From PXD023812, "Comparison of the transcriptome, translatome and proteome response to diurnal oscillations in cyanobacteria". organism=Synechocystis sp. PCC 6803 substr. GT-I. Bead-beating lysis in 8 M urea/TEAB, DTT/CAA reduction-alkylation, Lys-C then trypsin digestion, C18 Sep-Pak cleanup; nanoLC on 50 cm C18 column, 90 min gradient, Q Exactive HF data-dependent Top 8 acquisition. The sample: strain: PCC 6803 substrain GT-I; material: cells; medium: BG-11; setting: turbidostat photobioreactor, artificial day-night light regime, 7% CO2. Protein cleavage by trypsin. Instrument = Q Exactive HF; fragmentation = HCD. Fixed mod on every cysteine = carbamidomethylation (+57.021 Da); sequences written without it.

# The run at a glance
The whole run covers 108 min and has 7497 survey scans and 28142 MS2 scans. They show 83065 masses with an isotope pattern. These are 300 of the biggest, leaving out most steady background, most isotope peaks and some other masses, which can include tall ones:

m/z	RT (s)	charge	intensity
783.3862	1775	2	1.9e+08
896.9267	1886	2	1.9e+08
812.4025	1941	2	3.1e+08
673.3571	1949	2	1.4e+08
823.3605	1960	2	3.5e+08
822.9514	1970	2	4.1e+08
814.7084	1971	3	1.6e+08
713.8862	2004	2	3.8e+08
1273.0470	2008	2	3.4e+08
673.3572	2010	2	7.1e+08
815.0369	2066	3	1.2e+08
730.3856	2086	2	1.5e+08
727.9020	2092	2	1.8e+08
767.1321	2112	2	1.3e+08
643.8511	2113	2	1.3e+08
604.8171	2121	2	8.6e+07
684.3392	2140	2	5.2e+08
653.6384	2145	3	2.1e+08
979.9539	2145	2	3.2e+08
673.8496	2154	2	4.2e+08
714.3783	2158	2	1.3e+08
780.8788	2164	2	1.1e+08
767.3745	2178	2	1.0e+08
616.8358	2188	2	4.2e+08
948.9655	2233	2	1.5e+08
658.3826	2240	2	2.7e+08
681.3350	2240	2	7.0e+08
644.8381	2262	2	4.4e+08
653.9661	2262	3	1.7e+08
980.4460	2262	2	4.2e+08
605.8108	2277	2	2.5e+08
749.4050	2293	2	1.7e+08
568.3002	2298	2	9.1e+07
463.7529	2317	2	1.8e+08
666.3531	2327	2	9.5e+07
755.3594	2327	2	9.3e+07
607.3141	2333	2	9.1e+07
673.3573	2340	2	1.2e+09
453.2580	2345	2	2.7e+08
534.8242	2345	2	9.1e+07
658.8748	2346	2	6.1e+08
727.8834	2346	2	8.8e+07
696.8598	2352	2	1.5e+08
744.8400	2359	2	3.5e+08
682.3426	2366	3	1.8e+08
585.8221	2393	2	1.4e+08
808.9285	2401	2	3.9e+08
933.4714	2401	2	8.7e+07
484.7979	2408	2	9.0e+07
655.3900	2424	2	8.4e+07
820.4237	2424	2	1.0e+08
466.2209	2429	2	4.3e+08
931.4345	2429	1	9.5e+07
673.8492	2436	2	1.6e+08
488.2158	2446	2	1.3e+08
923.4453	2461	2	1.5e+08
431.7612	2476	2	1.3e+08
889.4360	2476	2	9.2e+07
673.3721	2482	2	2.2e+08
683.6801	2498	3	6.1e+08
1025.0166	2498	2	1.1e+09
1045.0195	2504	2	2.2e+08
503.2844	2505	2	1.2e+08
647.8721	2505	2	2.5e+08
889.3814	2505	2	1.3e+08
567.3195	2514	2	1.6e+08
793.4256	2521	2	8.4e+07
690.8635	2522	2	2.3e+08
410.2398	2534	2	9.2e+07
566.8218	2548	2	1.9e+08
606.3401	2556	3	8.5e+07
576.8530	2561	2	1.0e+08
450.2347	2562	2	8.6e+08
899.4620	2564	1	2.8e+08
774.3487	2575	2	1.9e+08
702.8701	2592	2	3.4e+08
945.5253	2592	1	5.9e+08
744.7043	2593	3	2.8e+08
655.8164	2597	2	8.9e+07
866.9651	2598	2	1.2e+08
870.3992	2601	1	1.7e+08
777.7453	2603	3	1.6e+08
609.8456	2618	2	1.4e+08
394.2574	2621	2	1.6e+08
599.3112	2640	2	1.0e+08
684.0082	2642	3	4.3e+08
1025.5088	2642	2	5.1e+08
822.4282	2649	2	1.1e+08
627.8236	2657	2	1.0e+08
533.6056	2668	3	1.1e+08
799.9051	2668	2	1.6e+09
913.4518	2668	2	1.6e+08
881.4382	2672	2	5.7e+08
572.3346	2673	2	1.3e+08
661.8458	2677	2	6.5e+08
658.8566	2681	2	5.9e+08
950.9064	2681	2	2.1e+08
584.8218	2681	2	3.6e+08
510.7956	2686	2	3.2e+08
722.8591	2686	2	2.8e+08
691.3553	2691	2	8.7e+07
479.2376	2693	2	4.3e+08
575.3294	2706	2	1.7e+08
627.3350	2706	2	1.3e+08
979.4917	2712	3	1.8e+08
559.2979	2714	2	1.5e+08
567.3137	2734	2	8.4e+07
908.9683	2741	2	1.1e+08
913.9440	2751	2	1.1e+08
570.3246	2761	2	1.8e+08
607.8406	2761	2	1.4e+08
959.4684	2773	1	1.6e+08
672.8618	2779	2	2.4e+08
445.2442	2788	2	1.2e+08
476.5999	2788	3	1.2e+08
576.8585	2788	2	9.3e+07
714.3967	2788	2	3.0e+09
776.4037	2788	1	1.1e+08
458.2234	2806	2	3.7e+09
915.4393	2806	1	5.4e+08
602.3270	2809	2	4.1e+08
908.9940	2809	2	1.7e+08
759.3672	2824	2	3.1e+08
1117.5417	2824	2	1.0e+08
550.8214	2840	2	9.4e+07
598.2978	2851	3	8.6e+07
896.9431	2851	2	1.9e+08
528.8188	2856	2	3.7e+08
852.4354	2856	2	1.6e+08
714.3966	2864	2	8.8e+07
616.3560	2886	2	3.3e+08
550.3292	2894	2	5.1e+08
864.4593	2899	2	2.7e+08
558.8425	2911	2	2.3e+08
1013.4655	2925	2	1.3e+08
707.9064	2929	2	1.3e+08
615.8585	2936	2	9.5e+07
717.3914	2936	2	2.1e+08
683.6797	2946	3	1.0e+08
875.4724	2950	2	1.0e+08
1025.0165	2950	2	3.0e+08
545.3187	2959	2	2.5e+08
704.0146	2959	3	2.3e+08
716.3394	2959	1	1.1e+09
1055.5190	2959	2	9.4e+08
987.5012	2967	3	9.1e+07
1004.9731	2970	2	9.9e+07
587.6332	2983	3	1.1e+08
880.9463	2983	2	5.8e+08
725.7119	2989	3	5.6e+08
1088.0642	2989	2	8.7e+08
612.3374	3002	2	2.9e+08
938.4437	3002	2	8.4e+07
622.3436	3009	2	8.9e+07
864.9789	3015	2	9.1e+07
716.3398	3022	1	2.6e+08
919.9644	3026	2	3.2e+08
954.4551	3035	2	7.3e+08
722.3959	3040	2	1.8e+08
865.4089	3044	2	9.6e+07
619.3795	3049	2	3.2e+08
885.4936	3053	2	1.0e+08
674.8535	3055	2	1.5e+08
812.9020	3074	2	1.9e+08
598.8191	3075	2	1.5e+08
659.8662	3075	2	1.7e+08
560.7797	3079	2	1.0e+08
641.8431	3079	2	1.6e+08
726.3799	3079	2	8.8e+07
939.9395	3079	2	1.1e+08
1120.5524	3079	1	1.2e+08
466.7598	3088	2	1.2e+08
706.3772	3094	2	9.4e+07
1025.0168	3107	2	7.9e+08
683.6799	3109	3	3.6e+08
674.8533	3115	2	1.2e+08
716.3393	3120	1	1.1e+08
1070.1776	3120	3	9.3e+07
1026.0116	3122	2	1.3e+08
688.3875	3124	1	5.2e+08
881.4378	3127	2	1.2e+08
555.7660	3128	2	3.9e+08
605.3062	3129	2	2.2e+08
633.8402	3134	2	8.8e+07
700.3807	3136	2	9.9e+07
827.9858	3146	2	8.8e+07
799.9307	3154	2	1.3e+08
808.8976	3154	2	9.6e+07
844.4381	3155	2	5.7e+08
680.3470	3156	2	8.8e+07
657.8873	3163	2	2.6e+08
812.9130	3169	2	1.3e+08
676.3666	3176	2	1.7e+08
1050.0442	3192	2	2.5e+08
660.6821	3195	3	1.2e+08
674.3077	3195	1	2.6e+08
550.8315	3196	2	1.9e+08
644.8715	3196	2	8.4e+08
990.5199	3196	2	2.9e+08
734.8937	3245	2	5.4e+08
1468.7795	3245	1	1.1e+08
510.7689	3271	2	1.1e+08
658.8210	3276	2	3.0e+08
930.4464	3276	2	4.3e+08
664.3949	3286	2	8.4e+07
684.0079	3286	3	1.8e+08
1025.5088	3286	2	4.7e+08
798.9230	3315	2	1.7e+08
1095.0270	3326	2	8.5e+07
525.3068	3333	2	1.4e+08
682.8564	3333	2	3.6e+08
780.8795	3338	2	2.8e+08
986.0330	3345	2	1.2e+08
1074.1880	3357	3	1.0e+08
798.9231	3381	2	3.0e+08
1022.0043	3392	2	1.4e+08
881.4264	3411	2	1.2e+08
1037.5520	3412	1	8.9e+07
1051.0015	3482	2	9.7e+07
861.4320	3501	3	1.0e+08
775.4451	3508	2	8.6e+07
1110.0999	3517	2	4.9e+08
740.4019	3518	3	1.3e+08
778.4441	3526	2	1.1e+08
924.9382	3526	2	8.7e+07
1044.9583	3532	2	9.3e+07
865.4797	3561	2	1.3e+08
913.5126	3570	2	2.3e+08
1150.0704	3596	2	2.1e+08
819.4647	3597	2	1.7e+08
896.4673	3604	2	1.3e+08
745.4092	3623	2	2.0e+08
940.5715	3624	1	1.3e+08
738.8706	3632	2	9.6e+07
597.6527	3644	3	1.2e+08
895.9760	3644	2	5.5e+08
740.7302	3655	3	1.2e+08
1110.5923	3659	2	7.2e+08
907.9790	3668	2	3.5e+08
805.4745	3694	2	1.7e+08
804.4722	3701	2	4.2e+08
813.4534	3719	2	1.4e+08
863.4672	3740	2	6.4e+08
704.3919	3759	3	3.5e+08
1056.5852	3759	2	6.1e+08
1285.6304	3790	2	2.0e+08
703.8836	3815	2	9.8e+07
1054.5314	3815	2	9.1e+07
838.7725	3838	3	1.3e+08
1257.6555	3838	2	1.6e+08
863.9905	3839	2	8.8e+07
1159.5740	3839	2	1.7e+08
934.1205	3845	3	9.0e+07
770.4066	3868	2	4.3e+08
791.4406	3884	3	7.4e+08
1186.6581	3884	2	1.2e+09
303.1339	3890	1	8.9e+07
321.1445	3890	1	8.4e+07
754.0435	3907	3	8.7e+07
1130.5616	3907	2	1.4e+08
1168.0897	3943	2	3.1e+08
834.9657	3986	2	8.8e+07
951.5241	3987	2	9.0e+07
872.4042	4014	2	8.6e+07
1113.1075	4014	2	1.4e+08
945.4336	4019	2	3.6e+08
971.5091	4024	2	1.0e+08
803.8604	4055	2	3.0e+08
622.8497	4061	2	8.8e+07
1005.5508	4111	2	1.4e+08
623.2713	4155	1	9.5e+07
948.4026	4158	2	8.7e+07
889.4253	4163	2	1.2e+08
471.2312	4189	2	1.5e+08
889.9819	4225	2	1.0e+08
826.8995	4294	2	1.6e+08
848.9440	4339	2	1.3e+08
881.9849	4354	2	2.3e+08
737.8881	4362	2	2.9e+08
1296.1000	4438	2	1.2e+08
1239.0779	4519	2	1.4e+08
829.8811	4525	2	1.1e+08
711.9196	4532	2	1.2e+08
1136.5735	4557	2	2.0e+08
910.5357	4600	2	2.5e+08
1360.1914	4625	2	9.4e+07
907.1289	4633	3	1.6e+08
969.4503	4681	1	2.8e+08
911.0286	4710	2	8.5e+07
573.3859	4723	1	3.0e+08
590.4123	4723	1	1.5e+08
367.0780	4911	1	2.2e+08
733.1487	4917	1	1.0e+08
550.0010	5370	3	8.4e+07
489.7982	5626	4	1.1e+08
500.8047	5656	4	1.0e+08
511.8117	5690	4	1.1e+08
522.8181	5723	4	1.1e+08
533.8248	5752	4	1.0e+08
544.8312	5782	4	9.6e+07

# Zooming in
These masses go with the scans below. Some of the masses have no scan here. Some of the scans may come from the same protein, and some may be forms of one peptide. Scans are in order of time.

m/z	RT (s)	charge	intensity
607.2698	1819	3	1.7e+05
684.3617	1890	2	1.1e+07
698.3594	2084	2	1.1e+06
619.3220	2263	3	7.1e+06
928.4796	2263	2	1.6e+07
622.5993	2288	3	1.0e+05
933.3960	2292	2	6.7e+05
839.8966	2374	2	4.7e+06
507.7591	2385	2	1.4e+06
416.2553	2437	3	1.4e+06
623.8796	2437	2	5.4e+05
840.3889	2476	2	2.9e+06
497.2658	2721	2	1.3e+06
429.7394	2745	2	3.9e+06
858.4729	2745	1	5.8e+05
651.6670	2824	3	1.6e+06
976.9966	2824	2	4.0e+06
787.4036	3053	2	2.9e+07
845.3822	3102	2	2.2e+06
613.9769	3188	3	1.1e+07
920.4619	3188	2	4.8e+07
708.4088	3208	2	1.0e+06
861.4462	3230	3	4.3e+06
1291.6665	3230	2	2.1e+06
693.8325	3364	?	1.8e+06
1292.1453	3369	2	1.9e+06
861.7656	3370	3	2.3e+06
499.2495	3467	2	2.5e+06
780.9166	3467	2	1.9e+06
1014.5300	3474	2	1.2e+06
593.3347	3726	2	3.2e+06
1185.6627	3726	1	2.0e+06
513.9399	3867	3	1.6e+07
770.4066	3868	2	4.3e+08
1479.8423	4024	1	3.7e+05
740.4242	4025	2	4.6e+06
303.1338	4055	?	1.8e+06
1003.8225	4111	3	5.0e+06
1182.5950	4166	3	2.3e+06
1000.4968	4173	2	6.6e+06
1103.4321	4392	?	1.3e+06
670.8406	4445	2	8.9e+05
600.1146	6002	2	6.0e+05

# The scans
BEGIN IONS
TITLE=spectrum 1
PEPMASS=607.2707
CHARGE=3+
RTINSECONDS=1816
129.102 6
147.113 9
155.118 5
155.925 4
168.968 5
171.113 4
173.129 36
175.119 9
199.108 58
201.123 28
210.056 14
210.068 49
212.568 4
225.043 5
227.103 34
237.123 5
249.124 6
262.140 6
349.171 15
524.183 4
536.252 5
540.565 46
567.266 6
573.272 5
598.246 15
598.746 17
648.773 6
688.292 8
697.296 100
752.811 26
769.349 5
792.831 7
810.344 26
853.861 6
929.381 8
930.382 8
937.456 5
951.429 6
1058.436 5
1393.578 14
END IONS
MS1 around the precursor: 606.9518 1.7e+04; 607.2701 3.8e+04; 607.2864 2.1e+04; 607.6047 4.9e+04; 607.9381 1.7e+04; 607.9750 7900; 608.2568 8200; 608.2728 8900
Peak labels:
147.113,y(1)
262.140,y(2)
349.171,y(3)
769.349,y(6)
929.381,y(7)
598.246,y(9) 2+
648.773,y(10) 2+
1393.578,y(11)
697.296,y(11) 2+
810.344,y(13) 2+
540.565,y(13) 3+
853.861,y(14) 2+
201.123,b(2)
129.102,y(1)-H2O
688.292,y(11)-H2O 2+
752.811,y(12)-H2O 2+
173.129,a(2)
171.113,int. PT-CO
199.108,int. PT
227.103,int. PE
524.183,int. ECYA
598.746,y(9) 2+ M+1
930.382,y(7) M+1
Candidate: LSPEPTHECYAWSDK
Assignment confidence: high
Could also be: -
Protein: CRISPR system ring nuclease SSO1393-like domain-containing protein (sll7062, Q6ZED6)

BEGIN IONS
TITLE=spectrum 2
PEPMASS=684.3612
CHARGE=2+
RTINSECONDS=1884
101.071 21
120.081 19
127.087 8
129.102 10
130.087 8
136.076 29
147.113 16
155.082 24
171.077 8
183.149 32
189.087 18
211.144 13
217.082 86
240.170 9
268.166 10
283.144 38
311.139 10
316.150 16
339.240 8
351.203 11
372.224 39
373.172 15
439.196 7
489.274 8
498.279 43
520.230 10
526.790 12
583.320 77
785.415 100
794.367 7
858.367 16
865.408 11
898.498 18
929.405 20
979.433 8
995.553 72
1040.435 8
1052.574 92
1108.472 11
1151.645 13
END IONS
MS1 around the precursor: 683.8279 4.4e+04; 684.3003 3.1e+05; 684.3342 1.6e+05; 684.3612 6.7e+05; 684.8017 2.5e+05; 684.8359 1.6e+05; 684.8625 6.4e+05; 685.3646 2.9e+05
Peak labels:
147.113,y(1)
372.224,y(3)
898.498,y(8)
995.553,y(9)
498.279,y(9) 2+
1052.574,y(10)
526.790,y(10) 2+
1151.645,y(11)
217.082,b(2)
316.150,b(3)
373.172,b(4)
129.102,y(1)-H2O
130.087,y(1)-NH3
489.274,y(9)-H2O 2+
189.087,a(2)
127.087,int. GP-CO
155.082,int. GP
183.149,int. PI-CO
211.144,int. PI
268.166,int. GPI
101.071,Imm-Q
Candidate: TDVGPITTPNPQK
Assignment confidence: high
Could also be: -
Protein: Slr0483 protein (slr0483, Q55176)
Probably co-isolated: FYQAGSSEM(+15.99)FGK (2+), giving b(2) 311.139, y(3) 351.203, b(3) 439.196, y(8) 858.367, y(9) 929.405

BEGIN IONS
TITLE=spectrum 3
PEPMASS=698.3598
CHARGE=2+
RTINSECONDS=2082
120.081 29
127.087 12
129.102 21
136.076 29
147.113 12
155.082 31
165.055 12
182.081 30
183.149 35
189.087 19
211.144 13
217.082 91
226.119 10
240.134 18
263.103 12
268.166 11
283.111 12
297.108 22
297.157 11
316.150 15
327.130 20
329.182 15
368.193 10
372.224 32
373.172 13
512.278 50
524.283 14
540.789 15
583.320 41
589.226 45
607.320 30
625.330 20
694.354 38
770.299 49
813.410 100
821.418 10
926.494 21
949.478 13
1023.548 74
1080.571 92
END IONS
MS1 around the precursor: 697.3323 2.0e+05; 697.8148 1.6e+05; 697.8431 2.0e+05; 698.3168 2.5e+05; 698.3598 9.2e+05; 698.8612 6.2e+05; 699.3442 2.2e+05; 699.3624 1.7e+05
Peak labels:
147.113,y(1)
372.224,y(3)
926.494,y(8)
1023.548,y(9)
512.278,y(9) 2+
1080.571,y(10)
540.789,y(10) 2+
217.082,b(2)
316.150,b(3)
373.172,b(4)
129.102,y(1)-H2O
694.354,y(6)-H2O
189.087,a(2)
127.087,int. GP-CO
155.082,int. GP
183.149,int. PI-CO
211.144,int. PI
226.119,int. PQ
268.166,int. GPI
Candidate: TDVGPITT(+27.99)PNPQK
Assignment confidence: low
Could also be: TDVGPIT(+27.99)TPNPQK [low]
Protein: Slr0483 protein (slr0483, Q55176)

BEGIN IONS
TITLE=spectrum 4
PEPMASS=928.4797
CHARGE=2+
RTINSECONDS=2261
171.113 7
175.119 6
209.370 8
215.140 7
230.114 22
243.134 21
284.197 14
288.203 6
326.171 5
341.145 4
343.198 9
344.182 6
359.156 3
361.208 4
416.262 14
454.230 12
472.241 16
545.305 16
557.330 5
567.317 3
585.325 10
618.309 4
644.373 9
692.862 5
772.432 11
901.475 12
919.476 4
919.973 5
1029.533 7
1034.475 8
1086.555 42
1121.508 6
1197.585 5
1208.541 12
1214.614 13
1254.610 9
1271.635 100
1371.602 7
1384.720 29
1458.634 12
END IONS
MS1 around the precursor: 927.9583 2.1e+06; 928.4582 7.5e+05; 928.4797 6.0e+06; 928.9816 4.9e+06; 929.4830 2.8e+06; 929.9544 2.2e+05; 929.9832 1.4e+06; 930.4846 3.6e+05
Peak labels:
175.119,y(1)
288.203,y(2)
416.262,y(4)
545.305,y(5)
644.373,y(6)
772.432,y(7)
901.475,y(8)
1029.533,y(9)
1086.555,y(10)
1214.614,y(11)
1271.635,y(12)
1384.720,y(13)
692.862,y(13) 2+
243.134,b(2)
344.182,b(3)
472.241,b(4)
585.325,b(5)
1197.585,y(11)-NH3
1254.610,y(12)-NH3
326.171,b(3)-H2O
454.230,b(4)-H2O
567.317,b(5)-H2O
215.140,a(2)
557.330,a(5)
919.476,precursor-H2O 2+
919.973,precursor-NH3 2+
230.114,int. TQ
341.145,int. ETQ-H2O
343.198,int. TQI
359.156,int. ETQ
Candidate: LETQIGQGQEQVEGALR
Assignment confidence: high
Could also be: -
Protein: Sll1757 protein (sll1757, P73652)
Probably co-isolated: VALLSYSSGSSGQGADVEK (2+), giving b(2) 171.113, b(3) 284.197, y(6) 618.309, y(11) 1034.475, y(12) 1121.508, y(13) 1208.541, y(14) 1371.602, y(15) 1458.634

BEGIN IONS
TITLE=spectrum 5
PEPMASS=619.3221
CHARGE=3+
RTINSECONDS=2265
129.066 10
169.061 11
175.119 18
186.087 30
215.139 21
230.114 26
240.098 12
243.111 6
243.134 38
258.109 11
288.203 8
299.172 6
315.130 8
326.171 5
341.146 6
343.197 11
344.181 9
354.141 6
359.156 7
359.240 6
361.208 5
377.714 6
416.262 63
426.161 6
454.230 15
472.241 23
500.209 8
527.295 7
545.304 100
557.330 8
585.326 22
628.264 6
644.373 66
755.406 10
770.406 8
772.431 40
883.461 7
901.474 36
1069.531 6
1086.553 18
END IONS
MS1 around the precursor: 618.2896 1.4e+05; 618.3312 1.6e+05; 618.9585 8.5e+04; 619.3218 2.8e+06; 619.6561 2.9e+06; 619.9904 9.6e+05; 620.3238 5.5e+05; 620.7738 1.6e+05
The same neutral mass as scan 4, in a different charge state and at about the same time. Recurring here: that scan's y(1), y(2), y(4), y(5), y(6), y(7), y(8) and y(10).
Peak labels:
175.119,y(1)
288.203,y(2)
359.240,y(3)
416.262,y(4)
545.304,y(5)
644.373,y(6)
772.431,y(7)
901.474,y(8)
1086.553,y(10)
243.134,b(2)
344.181,b(3)
472.241,b(4)
585.326,b(5)
770.406,b(7)
527.295,y(5)-H2O
755.406,y(7)-NH3
377.714,y(7)-H2O 2+
883.461,y(8)-H2O
1069.531,y(10)-NH3
326.171,b(3)-H2O
454.230,b(4)-H2O
215.139,a(2)
557.330,a(5)
129.066,int. GA
186.087,int. GQ
230.114,int. TQ
240.098,int. QE-H2O
243.111,int. GQG
258.109,int. QE
299.172,int. QIG
315.130,int. GQE
341.146,int. ETQ-H2O
343.197,int. TQI
359.156,int. ETQ
Candidate: LETQIGQGQEQVEGALR
Assignment confidence: high
Could also be: -
Protein: Sll1757 protein (sll1757, P73652)

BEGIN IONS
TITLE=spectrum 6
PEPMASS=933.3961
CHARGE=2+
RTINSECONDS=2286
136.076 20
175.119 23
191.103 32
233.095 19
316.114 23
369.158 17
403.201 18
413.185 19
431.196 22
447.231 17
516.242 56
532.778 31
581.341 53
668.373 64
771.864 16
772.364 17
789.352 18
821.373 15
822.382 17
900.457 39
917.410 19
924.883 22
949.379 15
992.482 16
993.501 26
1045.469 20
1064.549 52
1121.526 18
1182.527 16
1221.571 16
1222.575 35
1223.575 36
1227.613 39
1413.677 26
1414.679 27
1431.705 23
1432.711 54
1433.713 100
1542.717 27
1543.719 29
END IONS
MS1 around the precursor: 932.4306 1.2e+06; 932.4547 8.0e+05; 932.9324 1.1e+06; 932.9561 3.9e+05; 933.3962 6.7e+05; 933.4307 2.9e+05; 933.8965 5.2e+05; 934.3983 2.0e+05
Peak labels:
175.119,y(1)
516.242,y(4)
789.352,y(6)
917.410,y(7)
1045.469,y(8)
1182.527,y(9)
949.379,b(7)
924.883,precursor-NH3 2+
Candidate: (-17.03)-QWEQEHQQSWPEDR
Assignment confidence: fairly high
Could also be: -
Protein: Sll1528 protein (sll1528, P74358)

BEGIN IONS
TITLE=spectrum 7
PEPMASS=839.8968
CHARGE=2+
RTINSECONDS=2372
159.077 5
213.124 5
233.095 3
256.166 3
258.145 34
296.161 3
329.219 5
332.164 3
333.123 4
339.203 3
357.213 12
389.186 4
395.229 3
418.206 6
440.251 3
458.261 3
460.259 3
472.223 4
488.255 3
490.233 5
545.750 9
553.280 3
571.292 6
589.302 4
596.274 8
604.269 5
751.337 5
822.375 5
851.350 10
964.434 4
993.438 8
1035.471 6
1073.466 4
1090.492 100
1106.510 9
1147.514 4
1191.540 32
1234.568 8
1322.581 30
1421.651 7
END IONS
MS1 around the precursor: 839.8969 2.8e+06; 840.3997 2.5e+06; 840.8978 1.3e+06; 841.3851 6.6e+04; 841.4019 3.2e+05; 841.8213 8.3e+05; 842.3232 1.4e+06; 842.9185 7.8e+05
Peak labels:
418.206,y(4)
604.269,y(6)
751.337,y(7)
822.375,y(8)
993.438,y(10)
1090.492,y(11)
545.750,y(11) 2+
1191.540,y(12)
596.274,y(12) 2+
1322.581,y(13)
1421.651,y(14)
159.077,b(2)
258.145,b(3)
357.213,b(4)
488.255,b(5)
589.302,b(6)
1073.466,y(11)-NH3
339.203,b(4)-H2O
571.292,b(6)-H2O
329.219,a(4)
460.259,a(5)
233.095,int. MT
256.166,int. GVV
332.164,int. VMT
Candidate: TGVVMTPGNAFGEGGER
Assignment confidence: high
Could also be: -
Protein: Aspartate aminotransferase (aspC, Q55679)

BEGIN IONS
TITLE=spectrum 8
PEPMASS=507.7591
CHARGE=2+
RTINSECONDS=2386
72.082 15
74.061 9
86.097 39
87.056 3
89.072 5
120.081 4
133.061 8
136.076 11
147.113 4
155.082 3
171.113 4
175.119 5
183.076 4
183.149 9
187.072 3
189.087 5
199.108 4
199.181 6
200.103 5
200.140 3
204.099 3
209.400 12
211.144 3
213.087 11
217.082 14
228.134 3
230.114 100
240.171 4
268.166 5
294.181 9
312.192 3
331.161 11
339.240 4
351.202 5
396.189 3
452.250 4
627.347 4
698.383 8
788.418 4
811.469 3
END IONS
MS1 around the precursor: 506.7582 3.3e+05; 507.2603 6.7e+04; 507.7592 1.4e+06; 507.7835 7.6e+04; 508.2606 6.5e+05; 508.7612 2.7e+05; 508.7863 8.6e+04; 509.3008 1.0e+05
Peak labels:
133.061,y(1)
230.114,y(2)
331.161,y(3)
217.082,b(2)
213.087,y(2)-NH3
74.061,a(1)
189.087,a(2)
155.082,int. GP
171.113,int. TP-CO
183.149,int. PI-CO
199.108,int. TP
211.144,int. PI
268.166,int. GPI
294.181,int. PIT-H2O
312.192,int. PIT
72.082,Imm-V
86.097,Imm-L/I
87.056,Imm-N
Candidate: TDVGPITTPN
Assignment confidence: low
Could also be: -
Protein: Slr0483 protein (slr0483, Q55176), if the peptide is right

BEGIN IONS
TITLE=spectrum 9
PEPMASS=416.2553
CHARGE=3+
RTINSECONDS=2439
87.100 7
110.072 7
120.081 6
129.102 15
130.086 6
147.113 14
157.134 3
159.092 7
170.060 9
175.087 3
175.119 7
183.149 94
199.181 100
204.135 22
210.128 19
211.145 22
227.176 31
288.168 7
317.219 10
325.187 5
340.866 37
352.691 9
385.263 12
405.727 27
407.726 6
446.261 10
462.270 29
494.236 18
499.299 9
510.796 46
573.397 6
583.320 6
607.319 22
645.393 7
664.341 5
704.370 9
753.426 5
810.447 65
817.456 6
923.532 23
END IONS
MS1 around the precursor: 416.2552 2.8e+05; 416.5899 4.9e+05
Peak labels:
147.113,y(1)
204.135,y(2)
317.219,y(3)
446.261,y(4)
583.320,y(5)
753.426,y(7)
810.447,y(8)
405.727,y(8) 2+
923.532,y(9)
462.270,y(9) 2+
510.796,y(10) 2+
340.866,y(10) 3+
227.176,b(2)
129.102,y(1)-H2O
130.086,y(1)-NH3
199.181,a(2)
183.149,int. LP-CO
211.145,int. LP
325.187,int. PLGG
110.072,Imm-H
Candidate: ILPLGGLHEIGK
Assignment confidence: high
Could also be: -
Protein: Ribonuclease J (rnj, P54123)

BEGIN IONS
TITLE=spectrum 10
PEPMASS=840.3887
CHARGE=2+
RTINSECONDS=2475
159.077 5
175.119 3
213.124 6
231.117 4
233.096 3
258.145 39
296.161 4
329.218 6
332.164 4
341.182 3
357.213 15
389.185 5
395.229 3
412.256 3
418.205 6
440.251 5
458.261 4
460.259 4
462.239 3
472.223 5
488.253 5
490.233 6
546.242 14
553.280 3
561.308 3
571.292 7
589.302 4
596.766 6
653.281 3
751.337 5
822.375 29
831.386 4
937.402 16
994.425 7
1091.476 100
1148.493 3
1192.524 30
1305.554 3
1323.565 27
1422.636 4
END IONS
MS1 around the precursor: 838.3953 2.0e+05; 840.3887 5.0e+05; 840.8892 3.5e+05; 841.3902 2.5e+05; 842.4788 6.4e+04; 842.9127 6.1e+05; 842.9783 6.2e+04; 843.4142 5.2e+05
Relative to scan 7, the neutral mass is about 0.98 Da heavier. Recurring here: scan 7's b(2), b(3), b(4), b(5), b(6), y(4), y(7) and y(8). Shifted by that mass, divided by the ion's charge: scan 7's y(10) to 994.425, y(11) to 1091.476, y(11) 2+ to 546.242, y(12) to 1192.524, y(12) 2+ to 596.766.
Peak labels:
175.119,y(1)
418.205,y(4)
751.337,y(7)
822.375,y(8)
937.402,y(9)
994.425,y(10)
1091.476,y(11)
546.242,y(11) 2+
1192.524,y(12)
596.766,y(12) 2+
1323.565,y(13)
1422.636,y(14)
159.077,b(2)
258.145,b(3)
357.213,b(4)
488.253,b(5)
589.302,b(6)
1305.554,y(13)-H2O
653.281,y(13)-H2O 2+
571.292,b(6)-H2O
329.218,a(4)
460.259,a(5)
561.308,a(6)
831.386,precursor-H2O 2+
231.117,int. VM
233.096,int. MT
332.164,int. VMT
Candidate: TGVVMTPGN(+0.98)AFGEGGER
Assignment confidence: high
Could also be: -
Protein: Aspartate aminotransferase (aspC, Q55679)

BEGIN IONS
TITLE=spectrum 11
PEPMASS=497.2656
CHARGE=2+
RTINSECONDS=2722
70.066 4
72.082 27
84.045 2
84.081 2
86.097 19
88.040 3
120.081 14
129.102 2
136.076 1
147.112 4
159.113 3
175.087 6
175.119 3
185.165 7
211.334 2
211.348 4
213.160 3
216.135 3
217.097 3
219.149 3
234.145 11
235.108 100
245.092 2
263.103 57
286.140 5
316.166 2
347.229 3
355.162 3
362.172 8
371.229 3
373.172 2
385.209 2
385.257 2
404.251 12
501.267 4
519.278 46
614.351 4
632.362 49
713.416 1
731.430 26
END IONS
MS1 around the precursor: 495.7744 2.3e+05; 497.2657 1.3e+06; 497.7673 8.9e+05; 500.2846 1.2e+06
Peak labels:
147.112,y(1)
234.145,y(2)
347.229,y(3)
404.251,y(4)
519.278,y(5)
632.362,y(6)
731.430,y(7)
263.103,b(2)
362.172,b(3)
129.102,y(1)-H2O
216.135,y(2)-H2O
501.267,y(5)-H2O
614.351,y(6)-H2O
713.416,y(7)-H2O
245.092,b(2)-H2O
88.040,a(1)
235.108,a(2)
185.165,int. VI-CO
213.160,int. VI
286.140,int. IN(+0.98)G
373.172,int. N(+0.98)GLS
385.209,int. VIN(+0.98)G
72.082,Imm-V
84.081,Imm-K-NH3
86.097,Imm-L/I
120.081,Imm-F
Candidate: DFVIN(+0.98)GLSK
Assignment confidence: high
Could also be: -
Protein: Aspartate aminotransferase (aspC, Q55679)

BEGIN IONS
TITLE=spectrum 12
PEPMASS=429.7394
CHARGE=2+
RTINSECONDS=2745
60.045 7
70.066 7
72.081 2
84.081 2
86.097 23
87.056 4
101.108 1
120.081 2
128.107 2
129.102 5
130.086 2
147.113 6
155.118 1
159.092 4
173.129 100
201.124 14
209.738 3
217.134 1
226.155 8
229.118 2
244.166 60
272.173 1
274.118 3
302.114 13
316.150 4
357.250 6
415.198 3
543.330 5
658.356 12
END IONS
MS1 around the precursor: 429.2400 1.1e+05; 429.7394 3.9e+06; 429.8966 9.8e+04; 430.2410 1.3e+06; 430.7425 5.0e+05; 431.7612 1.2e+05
Peak labels:
147.113,y(1)
244.166,y(2)
357.250,y(3)
543.330,y(4)
658.356,y(5)
201.124,b(2)
316.150,b(3)
129.102,y(1)-H2O
130.086,y(1)-NH3
226.155,y(2)-H2O
60.045,a(1)
173.129,a(2)
229.118,int. LD
274.118,int. DW-CO
302.114,int. DW
415.198,int. LDW
70.066,Imm-P
84.081,Imm-K-NH3
86.097,Imm-L/I
101.108,Imm-K
159.092,Imm-W
Candidate: SLDWLPK
Assignment confidence: high
Could also be: -
Protein: Sll1528 protein (sll1528, P74358)

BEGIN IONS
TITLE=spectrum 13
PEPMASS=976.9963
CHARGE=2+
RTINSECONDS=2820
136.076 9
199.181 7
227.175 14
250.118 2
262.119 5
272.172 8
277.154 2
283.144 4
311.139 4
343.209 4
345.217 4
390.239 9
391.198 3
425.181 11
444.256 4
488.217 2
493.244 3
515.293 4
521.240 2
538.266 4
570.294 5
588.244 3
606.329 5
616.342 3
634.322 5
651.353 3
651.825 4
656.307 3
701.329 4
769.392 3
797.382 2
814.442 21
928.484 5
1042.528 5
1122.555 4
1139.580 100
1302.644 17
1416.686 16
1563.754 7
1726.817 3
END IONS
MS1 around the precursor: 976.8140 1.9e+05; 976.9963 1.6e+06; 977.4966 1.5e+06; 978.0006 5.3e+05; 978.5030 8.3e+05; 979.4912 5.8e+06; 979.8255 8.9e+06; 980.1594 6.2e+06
Peak labels:
272.172,y(2)
343.209,y(3)
444.256,y(4)
515.293,y(5)
616.342,y(6)
814.442,y(8)
928.484,y(9)
1042.528,y(10)
1139.580,y(11)
570.294,y(11) 2+
1302.644,y(12)
651.825,y(12) 2+
1416.686,y(13)
1563.754,y(14)
1726.817,y(15)
227.175,b(2)
390.239,b(3)
651.353,b(5)
1122.555,y(11)-NH3
634.322,b(5)-NH3
797.382,b(6)-NH3
199.181,a(2)
262.119,int. FN
277.154,int. LY
283.144,int. YF-CO
311.139,int. YF
425.181,int. YFN
538.266,int. LYFN
588.244,int. YFNY
136.076,Imm-Y
Candidate: ILYFNYPNNPTTATAPR
Assignment confidence: high
Could also be: -
Protein: Aspartate aminotransferase (aspC, Q55679)

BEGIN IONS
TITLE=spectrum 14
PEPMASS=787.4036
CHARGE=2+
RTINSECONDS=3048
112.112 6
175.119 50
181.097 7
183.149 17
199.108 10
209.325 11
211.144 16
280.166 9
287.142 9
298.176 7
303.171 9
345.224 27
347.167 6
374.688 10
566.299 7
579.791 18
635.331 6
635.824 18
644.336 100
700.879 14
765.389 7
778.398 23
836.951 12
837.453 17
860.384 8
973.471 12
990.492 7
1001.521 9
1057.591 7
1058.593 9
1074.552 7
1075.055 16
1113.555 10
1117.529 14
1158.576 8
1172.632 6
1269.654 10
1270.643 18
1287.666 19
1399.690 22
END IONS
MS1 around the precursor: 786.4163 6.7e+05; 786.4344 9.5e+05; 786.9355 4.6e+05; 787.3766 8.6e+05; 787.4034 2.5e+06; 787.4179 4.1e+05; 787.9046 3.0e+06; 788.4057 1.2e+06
Peak labels:
175.119,y(1)
347.167,y(3)
374.688,y(7) 2+
990.492,y(9)
1287.666,y(12)
644.336,y(12) 2+
700.879,y(13) 2+
287.142,b(2)
1399.690,b(13)
860.384,y(8)-NH3
973.471,y(9)-NH3
1269.654,y(12)-H2O
1270.643,y(12)-NH3
635.331,y(12)-H2O 2+
635.824,y(12)-NH3 2+
566.299,b(5)-H2O
778.398,precursor-H2O 2+
181.097,int. PT-H2O
183.149,int. IP-CO
199.108,int. PT
211.144,int. IP
280.166,int. PTV-H2O
298.176,int. PTV
Candidate: (+42.01)-MIPTVIETSGRGDR
Assignment confidence: fairly high
Could also be: -
Protein: ATP-dependent Clp protease proteolytic subunit 1 (clpP1, P54416)

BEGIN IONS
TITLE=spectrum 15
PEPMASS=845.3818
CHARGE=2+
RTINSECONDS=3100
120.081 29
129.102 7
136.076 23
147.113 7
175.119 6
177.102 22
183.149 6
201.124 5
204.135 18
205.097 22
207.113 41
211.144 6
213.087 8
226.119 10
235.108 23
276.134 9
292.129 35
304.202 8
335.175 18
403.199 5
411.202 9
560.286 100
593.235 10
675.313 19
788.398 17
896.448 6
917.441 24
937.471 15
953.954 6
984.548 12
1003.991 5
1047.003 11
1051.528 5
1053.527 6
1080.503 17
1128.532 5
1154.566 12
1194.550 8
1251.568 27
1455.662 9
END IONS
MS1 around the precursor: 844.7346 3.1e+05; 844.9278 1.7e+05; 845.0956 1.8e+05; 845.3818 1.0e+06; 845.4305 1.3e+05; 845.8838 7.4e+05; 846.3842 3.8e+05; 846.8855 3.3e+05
Peak labels:
147.113,y(1)
204.135,y(2)
335.175,y(3)
560.286,y(5)
675.313,y(6)
788.398,y(7)
917.441,y(8)
1080.503,y(9)
1194.550,y(10)
1251.568,y(11)
1455.662,y(13)
235.108,b(2)
292.129,b(3)
129.102,y(1)-H2O
593.235,b(6)-NH3
207.113,a(2)
177.102,int. FG-CO
205.097,int. FG
213.087,int. DP
226.119,int. PQ
120.081,Imm-F
136.076,Imm-Y
Candidate: SFGFGNYELDPQMGK
Assignment confidence: high
Could also be: -
Protein: Slr1340 protein (slr1340, P74076)

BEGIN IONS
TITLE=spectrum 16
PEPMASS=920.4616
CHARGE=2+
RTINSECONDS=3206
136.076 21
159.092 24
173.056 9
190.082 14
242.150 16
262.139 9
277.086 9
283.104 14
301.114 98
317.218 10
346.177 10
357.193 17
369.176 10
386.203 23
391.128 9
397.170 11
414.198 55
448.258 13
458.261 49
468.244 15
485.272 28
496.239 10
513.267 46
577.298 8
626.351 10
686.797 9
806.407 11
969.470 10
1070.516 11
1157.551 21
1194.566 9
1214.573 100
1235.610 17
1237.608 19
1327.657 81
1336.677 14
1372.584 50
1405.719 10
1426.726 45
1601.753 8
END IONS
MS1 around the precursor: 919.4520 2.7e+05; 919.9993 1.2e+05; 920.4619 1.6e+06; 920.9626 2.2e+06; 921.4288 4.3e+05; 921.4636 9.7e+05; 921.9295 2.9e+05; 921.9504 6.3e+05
Peak labels:
317.218,y(3)
448.258,y(4)
577.298,y(5)
806.407,y(7)
969.470,y(8)
1070.516,y(9)
1157.551,y(10)
1214.573,y(11)
1327.657,y(12)
1426.726,y(13)
173.056,b(2)
301.114,b(3)
414.198,b(4)
513.267,b(5)
626.351,b(6)
283.104,b(3)-H2O
397.170,b(4)-NH3
496.239,b(5)-NH3
386.203,a(4)
485.272,a(5)
242.150,int. QI
136.076,Imm-Y
Candidate: N(+0.98)GQIVIGSTYTQEMGLK
Assignment confidence: fairly high
Could also be: -
Protein: Sll0359 protein (sll0359, P74426)

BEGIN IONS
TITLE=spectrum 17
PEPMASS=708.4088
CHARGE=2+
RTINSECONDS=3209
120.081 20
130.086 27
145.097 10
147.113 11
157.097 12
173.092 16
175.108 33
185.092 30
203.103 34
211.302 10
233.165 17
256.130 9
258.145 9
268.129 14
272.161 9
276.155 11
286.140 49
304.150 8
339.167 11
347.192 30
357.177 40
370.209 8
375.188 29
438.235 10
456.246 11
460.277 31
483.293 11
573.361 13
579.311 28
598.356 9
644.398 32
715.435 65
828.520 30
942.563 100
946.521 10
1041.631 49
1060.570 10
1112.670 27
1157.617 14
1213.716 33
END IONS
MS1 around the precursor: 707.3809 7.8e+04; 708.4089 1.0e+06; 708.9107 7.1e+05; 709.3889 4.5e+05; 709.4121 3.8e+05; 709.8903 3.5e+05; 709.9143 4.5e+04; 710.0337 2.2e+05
Peak labels:
147.113,y(1)
276.155,y(2)
347.192,y(3)
460.277,y(4)
573.361,y(5)
644.398,y(6)
715.435,y(7)
828.520,y(8)
942.563,y(9)
1041.631,y(10)
1112.670,y(11)
1213.716,y(12)
203.103,b(2)
304.150,b(3)
375.188,b(4)
130.086,y(1)-NH3
258.145,y(2)-H2O
598.356,y(12)-H2O 2+
185.092,b(2)-H2O
286.140,b(3)-H2O
357.177,b(4)-H2O
456.246,b(5)-H2O
175.108,a(2)
145.097,int. TA-CO
173.092,int. TA
272.161,int. TAV
370.209,int. NLAA
Candidate: TTTAVNLAAILAEK
Assignment confidence: high
Could also be: -
Protein: Slr0110 protein (slr0110, Q55886)

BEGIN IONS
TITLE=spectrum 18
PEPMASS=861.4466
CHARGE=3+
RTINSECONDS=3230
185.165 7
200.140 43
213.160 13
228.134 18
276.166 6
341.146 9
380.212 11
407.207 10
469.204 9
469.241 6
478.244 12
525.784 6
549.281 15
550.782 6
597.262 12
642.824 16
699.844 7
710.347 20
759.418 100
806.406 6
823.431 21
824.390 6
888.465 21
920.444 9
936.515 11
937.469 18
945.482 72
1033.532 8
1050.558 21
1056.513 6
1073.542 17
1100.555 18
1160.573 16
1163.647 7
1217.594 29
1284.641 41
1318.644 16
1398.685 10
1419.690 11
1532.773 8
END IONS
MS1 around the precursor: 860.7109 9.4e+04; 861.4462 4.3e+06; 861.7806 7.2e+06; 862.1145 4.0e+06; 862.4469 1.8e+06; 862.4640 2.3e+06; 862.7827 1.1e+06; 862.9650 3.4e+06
Peak labels:
276.166,y(2)
407.207,y(3)
478.244,y(4)
549.281,y(5)
759.418,y(7)
380.212,y(7) 2+
888.465,y(8)
945.482,y(9)
1073.542,y(10)
1160.573,y(11)
1217.594,y(12)
1318.644,y(13)
1419.690,y(14)
710.347,y(14) 2+
1532.773,y(15)
823.431,y(16) 2+
228.134,b(2)
824.390,b(7)
937.469,b(8)
1050.558,b(9)
1163.647,b(10)
1056.513,y(10)-NH3
920.444,b(8)-NH3
1033.532,b(9)-NH3
200.140,a(2)
341.146,int. PDQ
469.204,int. PDQQ
597.262,int. PDQQQ
Candidate: NLPDQQQLILTTGSQGEPLAAMTR
Assignment confidence: high
Could also be: -
Protein: Ribonuclease J (rnj, P54123)

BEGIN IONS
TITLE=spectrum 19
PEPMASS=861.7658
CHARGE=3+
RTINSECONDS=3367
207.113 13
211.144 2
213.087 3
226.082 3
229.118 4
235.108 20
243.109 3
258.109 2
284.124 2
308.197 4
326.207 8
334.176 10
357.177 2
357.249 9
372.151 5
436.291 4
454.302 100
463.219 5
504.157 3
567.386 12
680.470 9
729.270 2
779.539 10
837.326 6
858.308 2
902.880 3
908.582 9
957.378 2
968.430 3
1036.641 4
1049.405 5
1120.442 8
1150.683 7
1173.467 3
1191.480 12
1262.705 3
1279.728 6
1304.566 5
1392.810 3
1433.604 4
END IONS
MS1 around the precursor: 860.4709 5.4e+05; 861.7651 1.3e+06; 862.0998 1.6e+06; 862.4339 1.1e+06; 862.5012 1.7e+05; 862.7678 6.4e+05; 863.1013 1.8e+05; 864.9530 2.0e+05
Peak labels:
357.249,y(3)
454.302,y(4)
567.386,y(5)
680.470,y(6)
779.539,y(7)
908.582,y(8)
1036.641,y(9)
1150.683,y(10)
1279.728,y(11)
1392.810,y(12)
235.108,b(2)
334.176,b(3)
463.219,b(4)
837.326,b(8)
1049.405,b(10)
1120.442,b(11)
1191.480,b(12)
1304.566,b(13)
1433.604,b(14)
436.291,y(4)-H2O
1262.705,y(11)-NH3
1173.467,b(12)-H2O
207.113,a(2)
211.144,int. LP
213.087,int. DP
229.118,int. VE
243.109,int. NQ
258.109,int. QE
284.124,int. PDA
308.197,int. LPP
357.177,int. LEN
372.151,int. ENQ
Candidate: AYVEGSDDPDAALENQEVILPPLK
Assignment confidence: high
Could also be: -
Protein: DNA topoisomerase 1 (topA, P73810)

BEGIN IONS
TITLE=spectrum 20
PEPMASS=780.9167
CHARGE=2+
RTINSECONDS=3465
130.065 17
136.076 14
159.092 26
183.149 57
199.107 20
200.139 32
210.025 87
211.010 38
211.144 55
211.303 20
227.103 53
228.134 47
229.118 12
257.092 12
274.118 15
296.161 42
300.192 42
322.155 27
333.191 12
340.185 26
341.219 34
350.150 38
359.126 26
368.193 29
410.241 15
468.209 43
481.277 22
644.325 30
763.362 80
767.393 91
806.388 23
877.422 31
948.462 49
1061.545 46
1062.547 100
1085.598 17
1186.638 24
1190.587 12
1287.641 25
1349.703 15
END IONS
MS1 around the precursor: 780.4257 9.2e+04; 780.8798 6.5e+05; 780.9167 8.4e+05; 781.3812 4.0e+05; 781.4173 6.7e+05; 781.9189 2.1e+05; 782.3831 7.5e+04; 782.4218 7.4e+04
Peak labels:
300.192,y(3)
767.393,y(8)
1062.547,y(11)
228.134,b(2)
341.219,b(3)
410.241,b(4)-H2O
481.277,b(5)-H2O
200.139,a(2)
296.161,int. PPT
468.209,int. PPSAD
Candidate: NLLSAPPTPPSADPLA
Assignment confidence: fairly high
Could also be: -
Protein: Sll1757 protein (sll1757, P73652)
Probably co-isolated: WSPELAAACELWK (2+), giving b(2) 274.118, y(2) 333.191, y(6) 806.388, y(7) 877.422, y(8) 948.462, y(9) 1061.545, y(10) 1190.587, y(11) 1287.641

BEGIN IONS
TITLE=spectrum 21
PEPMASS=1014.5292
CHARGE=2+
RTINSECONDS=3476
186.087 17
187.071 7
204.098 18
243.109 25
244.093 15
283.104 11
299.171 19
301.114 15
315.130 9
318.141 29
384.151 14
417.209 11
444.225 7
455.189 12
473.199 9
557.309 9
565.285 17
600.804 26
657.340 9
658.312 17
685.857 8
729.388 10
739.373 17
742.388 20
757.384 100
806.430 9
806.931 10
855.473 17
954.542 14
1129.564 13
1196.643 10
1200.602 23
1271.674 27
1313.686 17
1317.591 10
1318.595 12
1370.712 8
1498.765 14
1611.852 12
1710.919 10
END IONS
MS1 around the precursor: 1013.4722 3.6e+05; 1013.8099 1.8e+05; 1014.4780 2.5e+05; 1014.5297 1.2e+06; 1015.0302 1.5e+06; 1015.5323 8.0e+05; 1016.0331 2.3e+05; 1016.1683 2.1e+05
Peak labels:
204.098,y(2)
318.141,y(3)
417.209,y(4)
1271.674,y(13)
244.093,b(3)
315.130,b(4)
473.199,b(6)
658.312,b(8)
757.384,b(9)
1129.564,b(13)
565.285,b(13) 2+
1200.602,b(14)
600.804,b(14) 2+
1313.686,b(15)
657.340,b(15) 2+
1370.712,b(16)
685.857,b(16) 2+
1498.765,b(17)
1611.852,b(18)
806.430,b(18) 2+
1710.919,b(19)
186.087,y(2)-H2O
187.071,y(2)-NH3
301.114,y(3)-NH3
384.151,b(5)-H2O
455.189,b(6)-H2O
739.373,b(9)-H2O
729.388,a(9)
243.109,int. NQ
299.171,int. LGQ
444.225,int. PGFAA
557.309,int. PGFAAL
806.931,b(18) 2+ M+1
Candidate: DGAASAGKVPGFAALGQIVNQG
Assignment confidence: high
Could also be: -
Protein: UPF0367 protein ssl1972 (ssl1972, P72925)

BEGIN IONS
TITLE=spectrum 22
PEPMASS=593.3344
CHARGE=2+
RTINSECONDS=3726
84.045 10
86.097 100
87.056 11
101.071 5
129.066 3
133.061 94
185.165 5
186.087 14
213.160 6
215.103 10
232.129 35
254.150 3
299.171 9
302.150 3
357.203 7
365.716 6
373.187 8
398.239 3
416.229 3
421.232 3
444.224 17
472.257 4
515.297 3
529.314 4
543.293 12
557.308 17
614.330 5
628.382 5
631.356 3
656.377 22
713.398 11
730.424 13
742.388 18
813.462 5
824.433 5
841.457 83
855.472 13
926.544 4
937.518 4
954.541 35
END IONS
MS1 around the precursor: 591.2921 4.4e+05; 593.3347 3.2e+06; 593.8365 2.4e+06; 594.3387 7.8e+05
Peak labels:
133.061,y(1)
232.129,y(2)
254.150,b(3)
472.257,b(5)
543.293,b(6)
656.377,b(7)
713.398,b(8)
841.457,b(9)
954.541,b(10)
215.103,y(2)-NH3
824.433,b(9)-NH3
937.518,b(10)-NH3
515.297,a(6)
628.382,a(7)
813.462,a(9)
926.544,a(10)
185.165,int. IV-CO
186.087,int. GQ
213.160,int. IV
299.171,int. LGQ
302.150,int. PGF
373.187,int. PGFA
398.239,int. GQIV
444.224,int. PGFAA
557.308,int. PGFAAL
84.045,Imm-Q-NH3
86.097,Imm-L/I
87.056,Imm-N
101.071,Imm-Q
Candidate: VPGFAALGQIVN
Assignment confidence: high
Could also be: -
Protein: UPF0367 protein ssl1972 (ssl1972, P72925)

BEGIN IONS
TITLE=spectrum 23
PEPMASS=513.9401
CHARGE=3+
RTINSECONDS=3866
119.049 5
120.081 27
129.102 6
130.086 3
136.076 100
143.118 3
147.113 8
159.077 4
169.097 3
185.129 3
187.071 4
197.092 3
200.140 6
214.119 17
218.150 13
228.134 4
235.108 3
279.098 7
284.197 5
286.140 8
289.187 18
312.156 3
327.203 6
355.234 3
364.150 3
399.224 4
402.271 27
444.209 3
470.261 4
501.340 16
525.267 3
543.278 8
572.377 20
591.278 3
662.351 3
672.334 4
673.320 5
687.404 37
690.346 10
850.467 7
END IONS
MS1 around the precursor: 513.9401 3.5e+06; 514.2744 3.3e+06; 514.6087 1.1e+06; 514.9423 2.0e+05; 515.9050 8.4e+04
Peak labels:
147.113,y(1)
218.150,y(2)
289.187,y(3)
402.271,y(4)
501.340,y(5)
572.377,y(6)
687.404,y(7)
850.467,y(8)
214.119,b(2)
327.203,b(3)
543.278,b(5)
690.346,b(6)
129.102,y(1)-H2O
130.086,y(1)-NH3
200.140,y(2)-H2O
197.092,b(2)-NH3
525.267,b(5)-H2O
672.334,b(6)-H2O
673.320,b(6)-NH3
662.351,a(6)
159.077,int. DA-CO
185.129,int. LA
187.071,int. DA
228.134,int. NL
279.098,int. YD
284.197,int. AVL
286.140,int. DAV
355.234,int. AVLA
364.150,int. TDF
399.224,int. DAVL
444.209,int. NLTD
120.081,Imm-F
136.076,Imm-Y
Candidate: VNLTDFYDAVLAAK
Assignment confidence: high
Could also be: -
Protein: Sll0359 protein (sll0359, P74426)

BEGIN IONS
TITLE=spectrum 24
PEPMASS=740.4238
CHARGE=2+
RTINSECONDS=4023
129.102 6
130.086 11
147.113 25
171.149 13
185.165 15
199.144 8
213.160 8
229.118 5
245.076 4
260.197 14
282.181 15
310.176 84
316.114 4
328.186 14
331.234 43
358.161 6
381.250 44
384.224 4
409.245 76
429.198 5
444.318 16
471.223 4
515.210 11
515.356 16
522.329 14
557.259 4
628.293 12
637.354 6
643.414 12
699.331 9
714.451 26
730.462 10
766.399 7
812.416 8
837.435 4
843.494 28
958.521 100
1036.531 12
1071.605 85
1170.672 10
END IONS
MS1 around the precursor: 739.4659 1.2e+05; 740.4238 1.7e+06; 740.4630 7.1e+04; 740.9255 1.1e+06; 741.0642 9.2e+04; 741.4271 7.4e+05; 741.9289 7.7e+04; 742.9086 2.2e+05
Peak labels:
147.113,y(1)
260.197,y(2)
331.234,y(3)
444.318,y(4)
515.356,y(5)
643.414,y(6)
714.451,y(7)
843.494,y(8)
958.521,y(9)
1071.605,y(10)
1170.672,y(11)
310.176,b(3)
409.245,b(4)
522.329,b(5)
637.354,b(6)
766.399,b(7)
837.435,b(8)
1036.531,b(10)
129.102,y(1)-H2O
130.086,y(1)-NH3
282.181,a(3)
381.250,a(4)
171.149,int. VV-CO
185.165,int. VL-CO
199.144,int. VV
213.160,int. VL
229.118,int. LD
245.076,int. DE
316.114,int. DEA
328.186,int. VLD
358.161,int. LDE
384.224,int. AQAI
429.198,int. LDEA
Candidate: (-17.03)-QVVVLDEAQAIALK
Assignment confidence: high
Could also be: -
Protein: DNA topoisomerase 1 (topA, P73810)

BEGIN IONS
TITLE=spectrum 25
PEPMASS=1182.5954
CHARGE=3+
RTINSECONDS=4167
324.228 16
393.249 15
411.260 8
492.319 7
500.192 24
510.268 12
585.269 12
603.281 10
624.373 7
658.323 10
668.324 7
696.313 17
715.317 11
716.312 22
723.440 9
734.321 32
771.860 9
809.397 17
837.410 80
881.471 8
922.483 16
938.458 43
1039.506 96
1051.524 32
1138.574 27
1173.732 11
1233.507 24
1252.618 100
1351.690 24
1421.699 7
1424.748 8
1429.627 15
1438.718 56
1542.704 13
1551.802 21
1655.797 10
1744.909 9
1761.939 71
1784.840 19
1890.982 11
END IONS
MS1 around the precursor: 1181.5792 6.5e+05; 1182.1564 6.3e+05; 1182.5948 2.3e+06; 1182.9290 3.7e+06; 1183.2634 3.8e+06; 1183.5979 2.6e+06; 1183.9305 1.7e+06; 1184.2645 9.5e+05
Peak labels:
510.268,y(4)
837.410,y(7)
938.458,y(8)
1039.506,y(9)
1138.574,y(10)
1252.618,y(11)
1351.690,y(12)
1438.718,y(13)
1551.802,y(14)
1761.939,y(16)
881.471,y(16) 2+
1890.982,y(17)
603.281,b(6)
734.321,b(7)
1233.507,b(11)
1429.627,b(13)
1542.704,b(14)
1655.797,b(15)
1784.840,b(16)
1421.699,y(13)-NH3
1744.909,y(16)-NH3
585.269,b(6)-H2O
716.312,b(7)-H2O
324.228,int. PIL
411.260,int. PILS
500.192,int. PQCN
624.373,int. PILSVN
696.313,int. PQCNPV
Candidate: LAMTEGMPQCNPVLLEPILSVNVTTPTEFTSR
Assignment confidence: high
Could also be: -
Protein: Elongation factor G-like protein (sll0830, Q55421)

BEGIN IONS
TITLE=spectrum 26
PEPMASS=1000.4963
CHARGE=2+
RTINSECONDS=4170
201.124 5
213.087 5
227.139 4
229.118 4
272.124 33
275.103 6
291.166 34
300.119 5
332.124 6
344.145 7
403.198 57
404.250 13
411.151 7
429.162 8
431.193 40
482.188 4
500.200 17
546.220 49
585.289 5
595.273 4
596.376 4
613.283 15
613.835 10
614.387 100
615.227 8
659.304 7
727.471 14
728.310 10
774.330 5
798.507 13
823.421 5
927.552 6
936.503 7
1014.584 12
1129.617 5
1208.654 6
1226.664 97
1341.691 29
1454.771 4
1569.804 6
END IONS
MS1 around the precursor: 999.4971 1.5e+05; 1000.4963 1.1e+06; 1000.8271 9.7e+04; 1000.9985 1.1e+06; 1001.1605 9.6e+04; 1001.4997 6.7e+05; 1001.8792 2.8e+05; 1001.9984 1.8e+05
Peak labels:
291.166,y(3)
404.250,y(4)
614.387,y(6)
727.471,y(7)
798.507,y(8)
927.552,y(9)
1014.584,y(10)
1129.617,y(11)
1226.664,y(12)
613.835,y(12) 2+
1341.691,y(13)
1454.771,y(14)
1569.804,y(15)
275.103,b(2)
332.124,b(3)
431.193,b(4)
546.220,b(5)
659.304,b(6)
774.330,b(7)
596.376,y(6)-H2O
1208.654,y(12)-H2O
403.198,a(4)
201.124,int. DL-CO
213.087,int. DP
229.118,int. DL
272.124,int. GVD
300.119,int. PDS
344.145,int. DLD
429.162,int. PDSE
500.200,int. PDSEA
613.283,int. PDSEAL
Candidate: (-17.03)-QYGVDLDPDSEALPLIGSK
Assignment confidence: high
Could also be: -
Protein: Aspartate aminotransferase (aspC, Q55679)

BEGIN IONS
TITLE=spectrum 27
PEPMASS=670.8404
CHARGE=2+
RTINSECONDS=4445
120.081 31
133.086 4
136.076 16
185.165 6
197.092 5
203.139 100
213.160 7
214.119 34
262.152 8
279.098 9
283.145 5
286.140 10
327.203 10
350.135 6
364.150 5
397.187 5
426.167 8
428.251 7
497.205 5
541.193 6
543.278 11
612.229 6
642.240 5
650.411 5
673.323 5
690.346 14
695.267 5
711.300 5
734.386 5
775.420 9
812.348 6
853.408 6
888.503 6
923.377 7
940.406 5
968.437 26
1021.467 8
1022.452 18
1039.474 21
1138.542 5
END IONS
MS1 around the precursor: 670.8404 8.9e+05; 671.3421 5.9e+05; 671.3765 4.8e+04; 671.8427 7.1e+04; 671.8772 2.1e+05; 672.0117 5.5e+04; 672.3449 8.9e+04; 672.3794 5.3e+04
Relative to scan 23, the neutral mass is about 199.13 Da lighter. Recurring here: scan 23's b(2), b(3), b(5) and b(6). Shifted by that mass: that scan's y(4) to 203.139 (y(2) here).
Peak labels:
203.139,y(2)
214.119,b(2)
327.203,b(3)
428.251,b(4)
543.278,b(5)
690.346,b(6)
853.408,b(7)
968.437,b(8)
1039.474,b(9)
1138.542,b(10)
197.092,b(2)-NH3
673.323,b(6)-NH3
1021.467,b(9)-H2O
1022.452,b(9)-NH3
185.165,int. VL-CO
213.160,int. VL
279.098,int. YD
286.140,int. DAV
350.135,int. YDA
364.150,int. TDF
426.167,int. DFY
497.205,int. FYDA
541.193,int. DFYD
120.081,Imm-F
136.076,Imm-Y
Candidate: VNLTDFYDAVLA
Assignment confidence: high
Could also be: -
Protein: Sll0359 protein (sll0359, P74426)

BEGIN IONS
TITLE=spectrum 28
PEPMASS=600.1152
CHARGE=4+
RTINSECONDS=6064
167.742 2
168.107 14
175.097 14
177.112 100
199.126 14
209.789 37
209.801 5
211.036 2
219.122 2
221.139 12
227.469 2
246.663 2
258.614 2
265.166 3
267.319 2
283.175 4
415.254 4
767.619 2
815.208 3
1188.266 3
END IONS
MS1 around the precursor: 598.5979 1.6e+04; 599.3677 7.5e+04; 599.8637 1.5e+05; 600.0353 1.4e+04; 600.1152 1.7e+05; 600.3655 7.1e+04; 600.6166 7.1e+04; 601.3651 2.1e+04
Peak labels: none
Candidate: no peptide assigned

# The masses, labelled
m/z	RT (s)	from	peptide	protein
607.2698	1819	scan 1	LSPEPTHECYAWSDK	CRISPR system ring nuclease SSO1393-like domain-containing protein (Q6ZED6)
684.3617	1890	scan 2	TDVGPITTPNPQK	Slr0483 protein (Q55176)
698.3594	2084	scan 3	TDVGPITT(+27.99)PNPQK (site uncertain)	Slr0483 protein (Q55176)
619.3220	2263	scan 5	LETQIGQGQEQVEGALR	Sll1757 protein (P73652)
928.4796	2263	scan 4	LETQIGQGQEQVEGALR	Sll1757 protein (P73652)
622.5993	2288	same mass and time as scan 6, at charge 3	(-17.03)-QWEQEHQQSWPEDR	Sll1528 protein (P74358)
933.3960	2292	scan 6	(-17.03)-QWEQEHQQSWPEDR	Sll1528 protein (P74358)
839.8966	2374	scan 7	TGVVMTPGNAFGEGGER	aspC
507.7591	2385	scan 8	TDVGPITTPN (only a guess)	Slr0483 protein (Q55176), if the peptide is right
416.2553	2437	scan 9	ILPLGGLHEIGK	rnj
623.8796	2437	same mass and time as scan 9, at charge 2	ILPLGGLHEIGK	rnj
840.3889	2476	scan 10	TGVVMTPGN(+0.98)AFGEGGER	aspC
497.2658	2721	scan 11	DFVIN(+0.98)GLSK	aspC
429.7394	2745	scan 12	SLDWLPK	Sll1528 protein (P74358)
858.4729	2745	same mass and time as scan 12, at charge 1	SLDWLPK	Sll1528 protein (P74358)
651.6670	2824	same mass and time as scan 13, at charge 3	ILYFNYPNNPTTATAPR	aspC
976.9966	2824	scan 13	ILYFNYPNNPTTATAPR	aspC
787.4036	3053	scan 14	(+42.01)-MIPTVIETSGRGDR	clpP1
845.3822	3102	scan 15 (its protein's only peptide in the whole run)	SFGFGNYELDPQMGK	Slr1340 protein (P74076) (rests on one peptide)
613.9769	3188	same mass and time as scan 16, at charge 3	N(+0.98)GQIVIGSTYTQEMGLK	Sll0359 protein (P74426)
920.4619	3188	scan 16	N(+0.98)GQIVIGSTYTQEMGLK	Sll0359 protein (P74426)
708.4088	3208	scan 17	TTTAVNLAAILAEK	Slr0110 protein (Q55886)
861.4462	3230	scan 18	NLPDQQQLILTTGSQGEPLAAMTR	rnj
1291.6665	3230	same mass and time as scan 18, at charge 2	NLPDQQQLILTTGSQGEPLAAMTR	rnj
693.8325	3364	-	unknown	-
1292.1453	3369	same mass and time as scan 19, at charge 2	AYVEGSDDPDAALENQEVILPPLK	topA
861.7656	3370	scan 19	AYVEGSDDPDAALENQEVILPPLK	topA
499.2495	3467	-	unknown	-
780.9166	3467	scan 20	NLLSAPPTPPSADPLA	Sll1757 protein (P73652)
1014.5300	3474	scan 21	DGAASAGKVPGFAALGQIVNQG	ssl1972
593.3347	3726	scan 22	VPGFAALGQIVN	ssl1972
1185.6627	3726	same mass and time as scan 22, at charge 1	VPGFAALGQIVN	ssl1972
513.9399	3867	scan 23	VNLTDFYDAVLAAK	Sll0359 protein (P74426)
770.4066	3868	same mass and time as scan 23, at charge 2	VNLTDFYDAVLAAK	Sll0359 protein (P74426)
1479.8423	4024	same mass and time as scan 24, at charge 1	(-17.03)-QVVVLDEAQAIALK	topA
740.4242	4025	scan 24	(-17.03)-QVVVLDEAQAIALK	topA
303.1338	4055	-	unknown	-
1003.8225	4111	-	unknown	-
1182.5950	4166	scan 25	LAMTEGMPQCNPVLLEPILSVNVTTPTEFTSR	sll0830
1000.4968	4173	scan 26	(-17.03)-QYGVDLDPDSEALPLIGSK	aspC
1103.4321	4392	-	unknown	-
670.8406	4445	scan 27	VNLTDFYDAVLA	Sll0359 protein (P74426)
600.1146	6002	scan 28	unknown	-

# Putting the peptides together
- Scans 4, 5 and 20: 2 peptides of Sll1757 protein (sll1757, P73652). These scans cover residues 142-158 and 277-292 of its 292 residues.
- Scans 6 and 12: 2 peptides of Sll1528 protein (sll1528, P74358). These scans cover residues 928-934 and 953-966 of its 996 residues.
- Scans 7, 10, 11, 13 and 26: 4 peptides of Aspartate aminotransferase (aspC, Q55679). These scans cover residues 89-107, 173-189, 307-315 and 350-366 of its 394 residues.
- Scans 9 and 18: 2 peptides of Ribonuclease J (rnj, P54123). These scans cover residues 12-23 and 291-314 of its 640 residues.
- Scans 16, 23 and 27: 3 peptides of Sll0359 protein (sll0359, P74426). These scans cover residues 72-85 and 111-127 of its 155 residues.
- Scans 19 and 24: 2 peptides of DNA topoisomerase 1 (topA, P73810). These scans cover residues 246-259 and 439-462 of its 898 residues.
- Scans 21 and 22: 2 peptides of UPF0367 protein ssl1972 (ssl1972, P72925). These scans cover residues 72-93 of its 93 residues.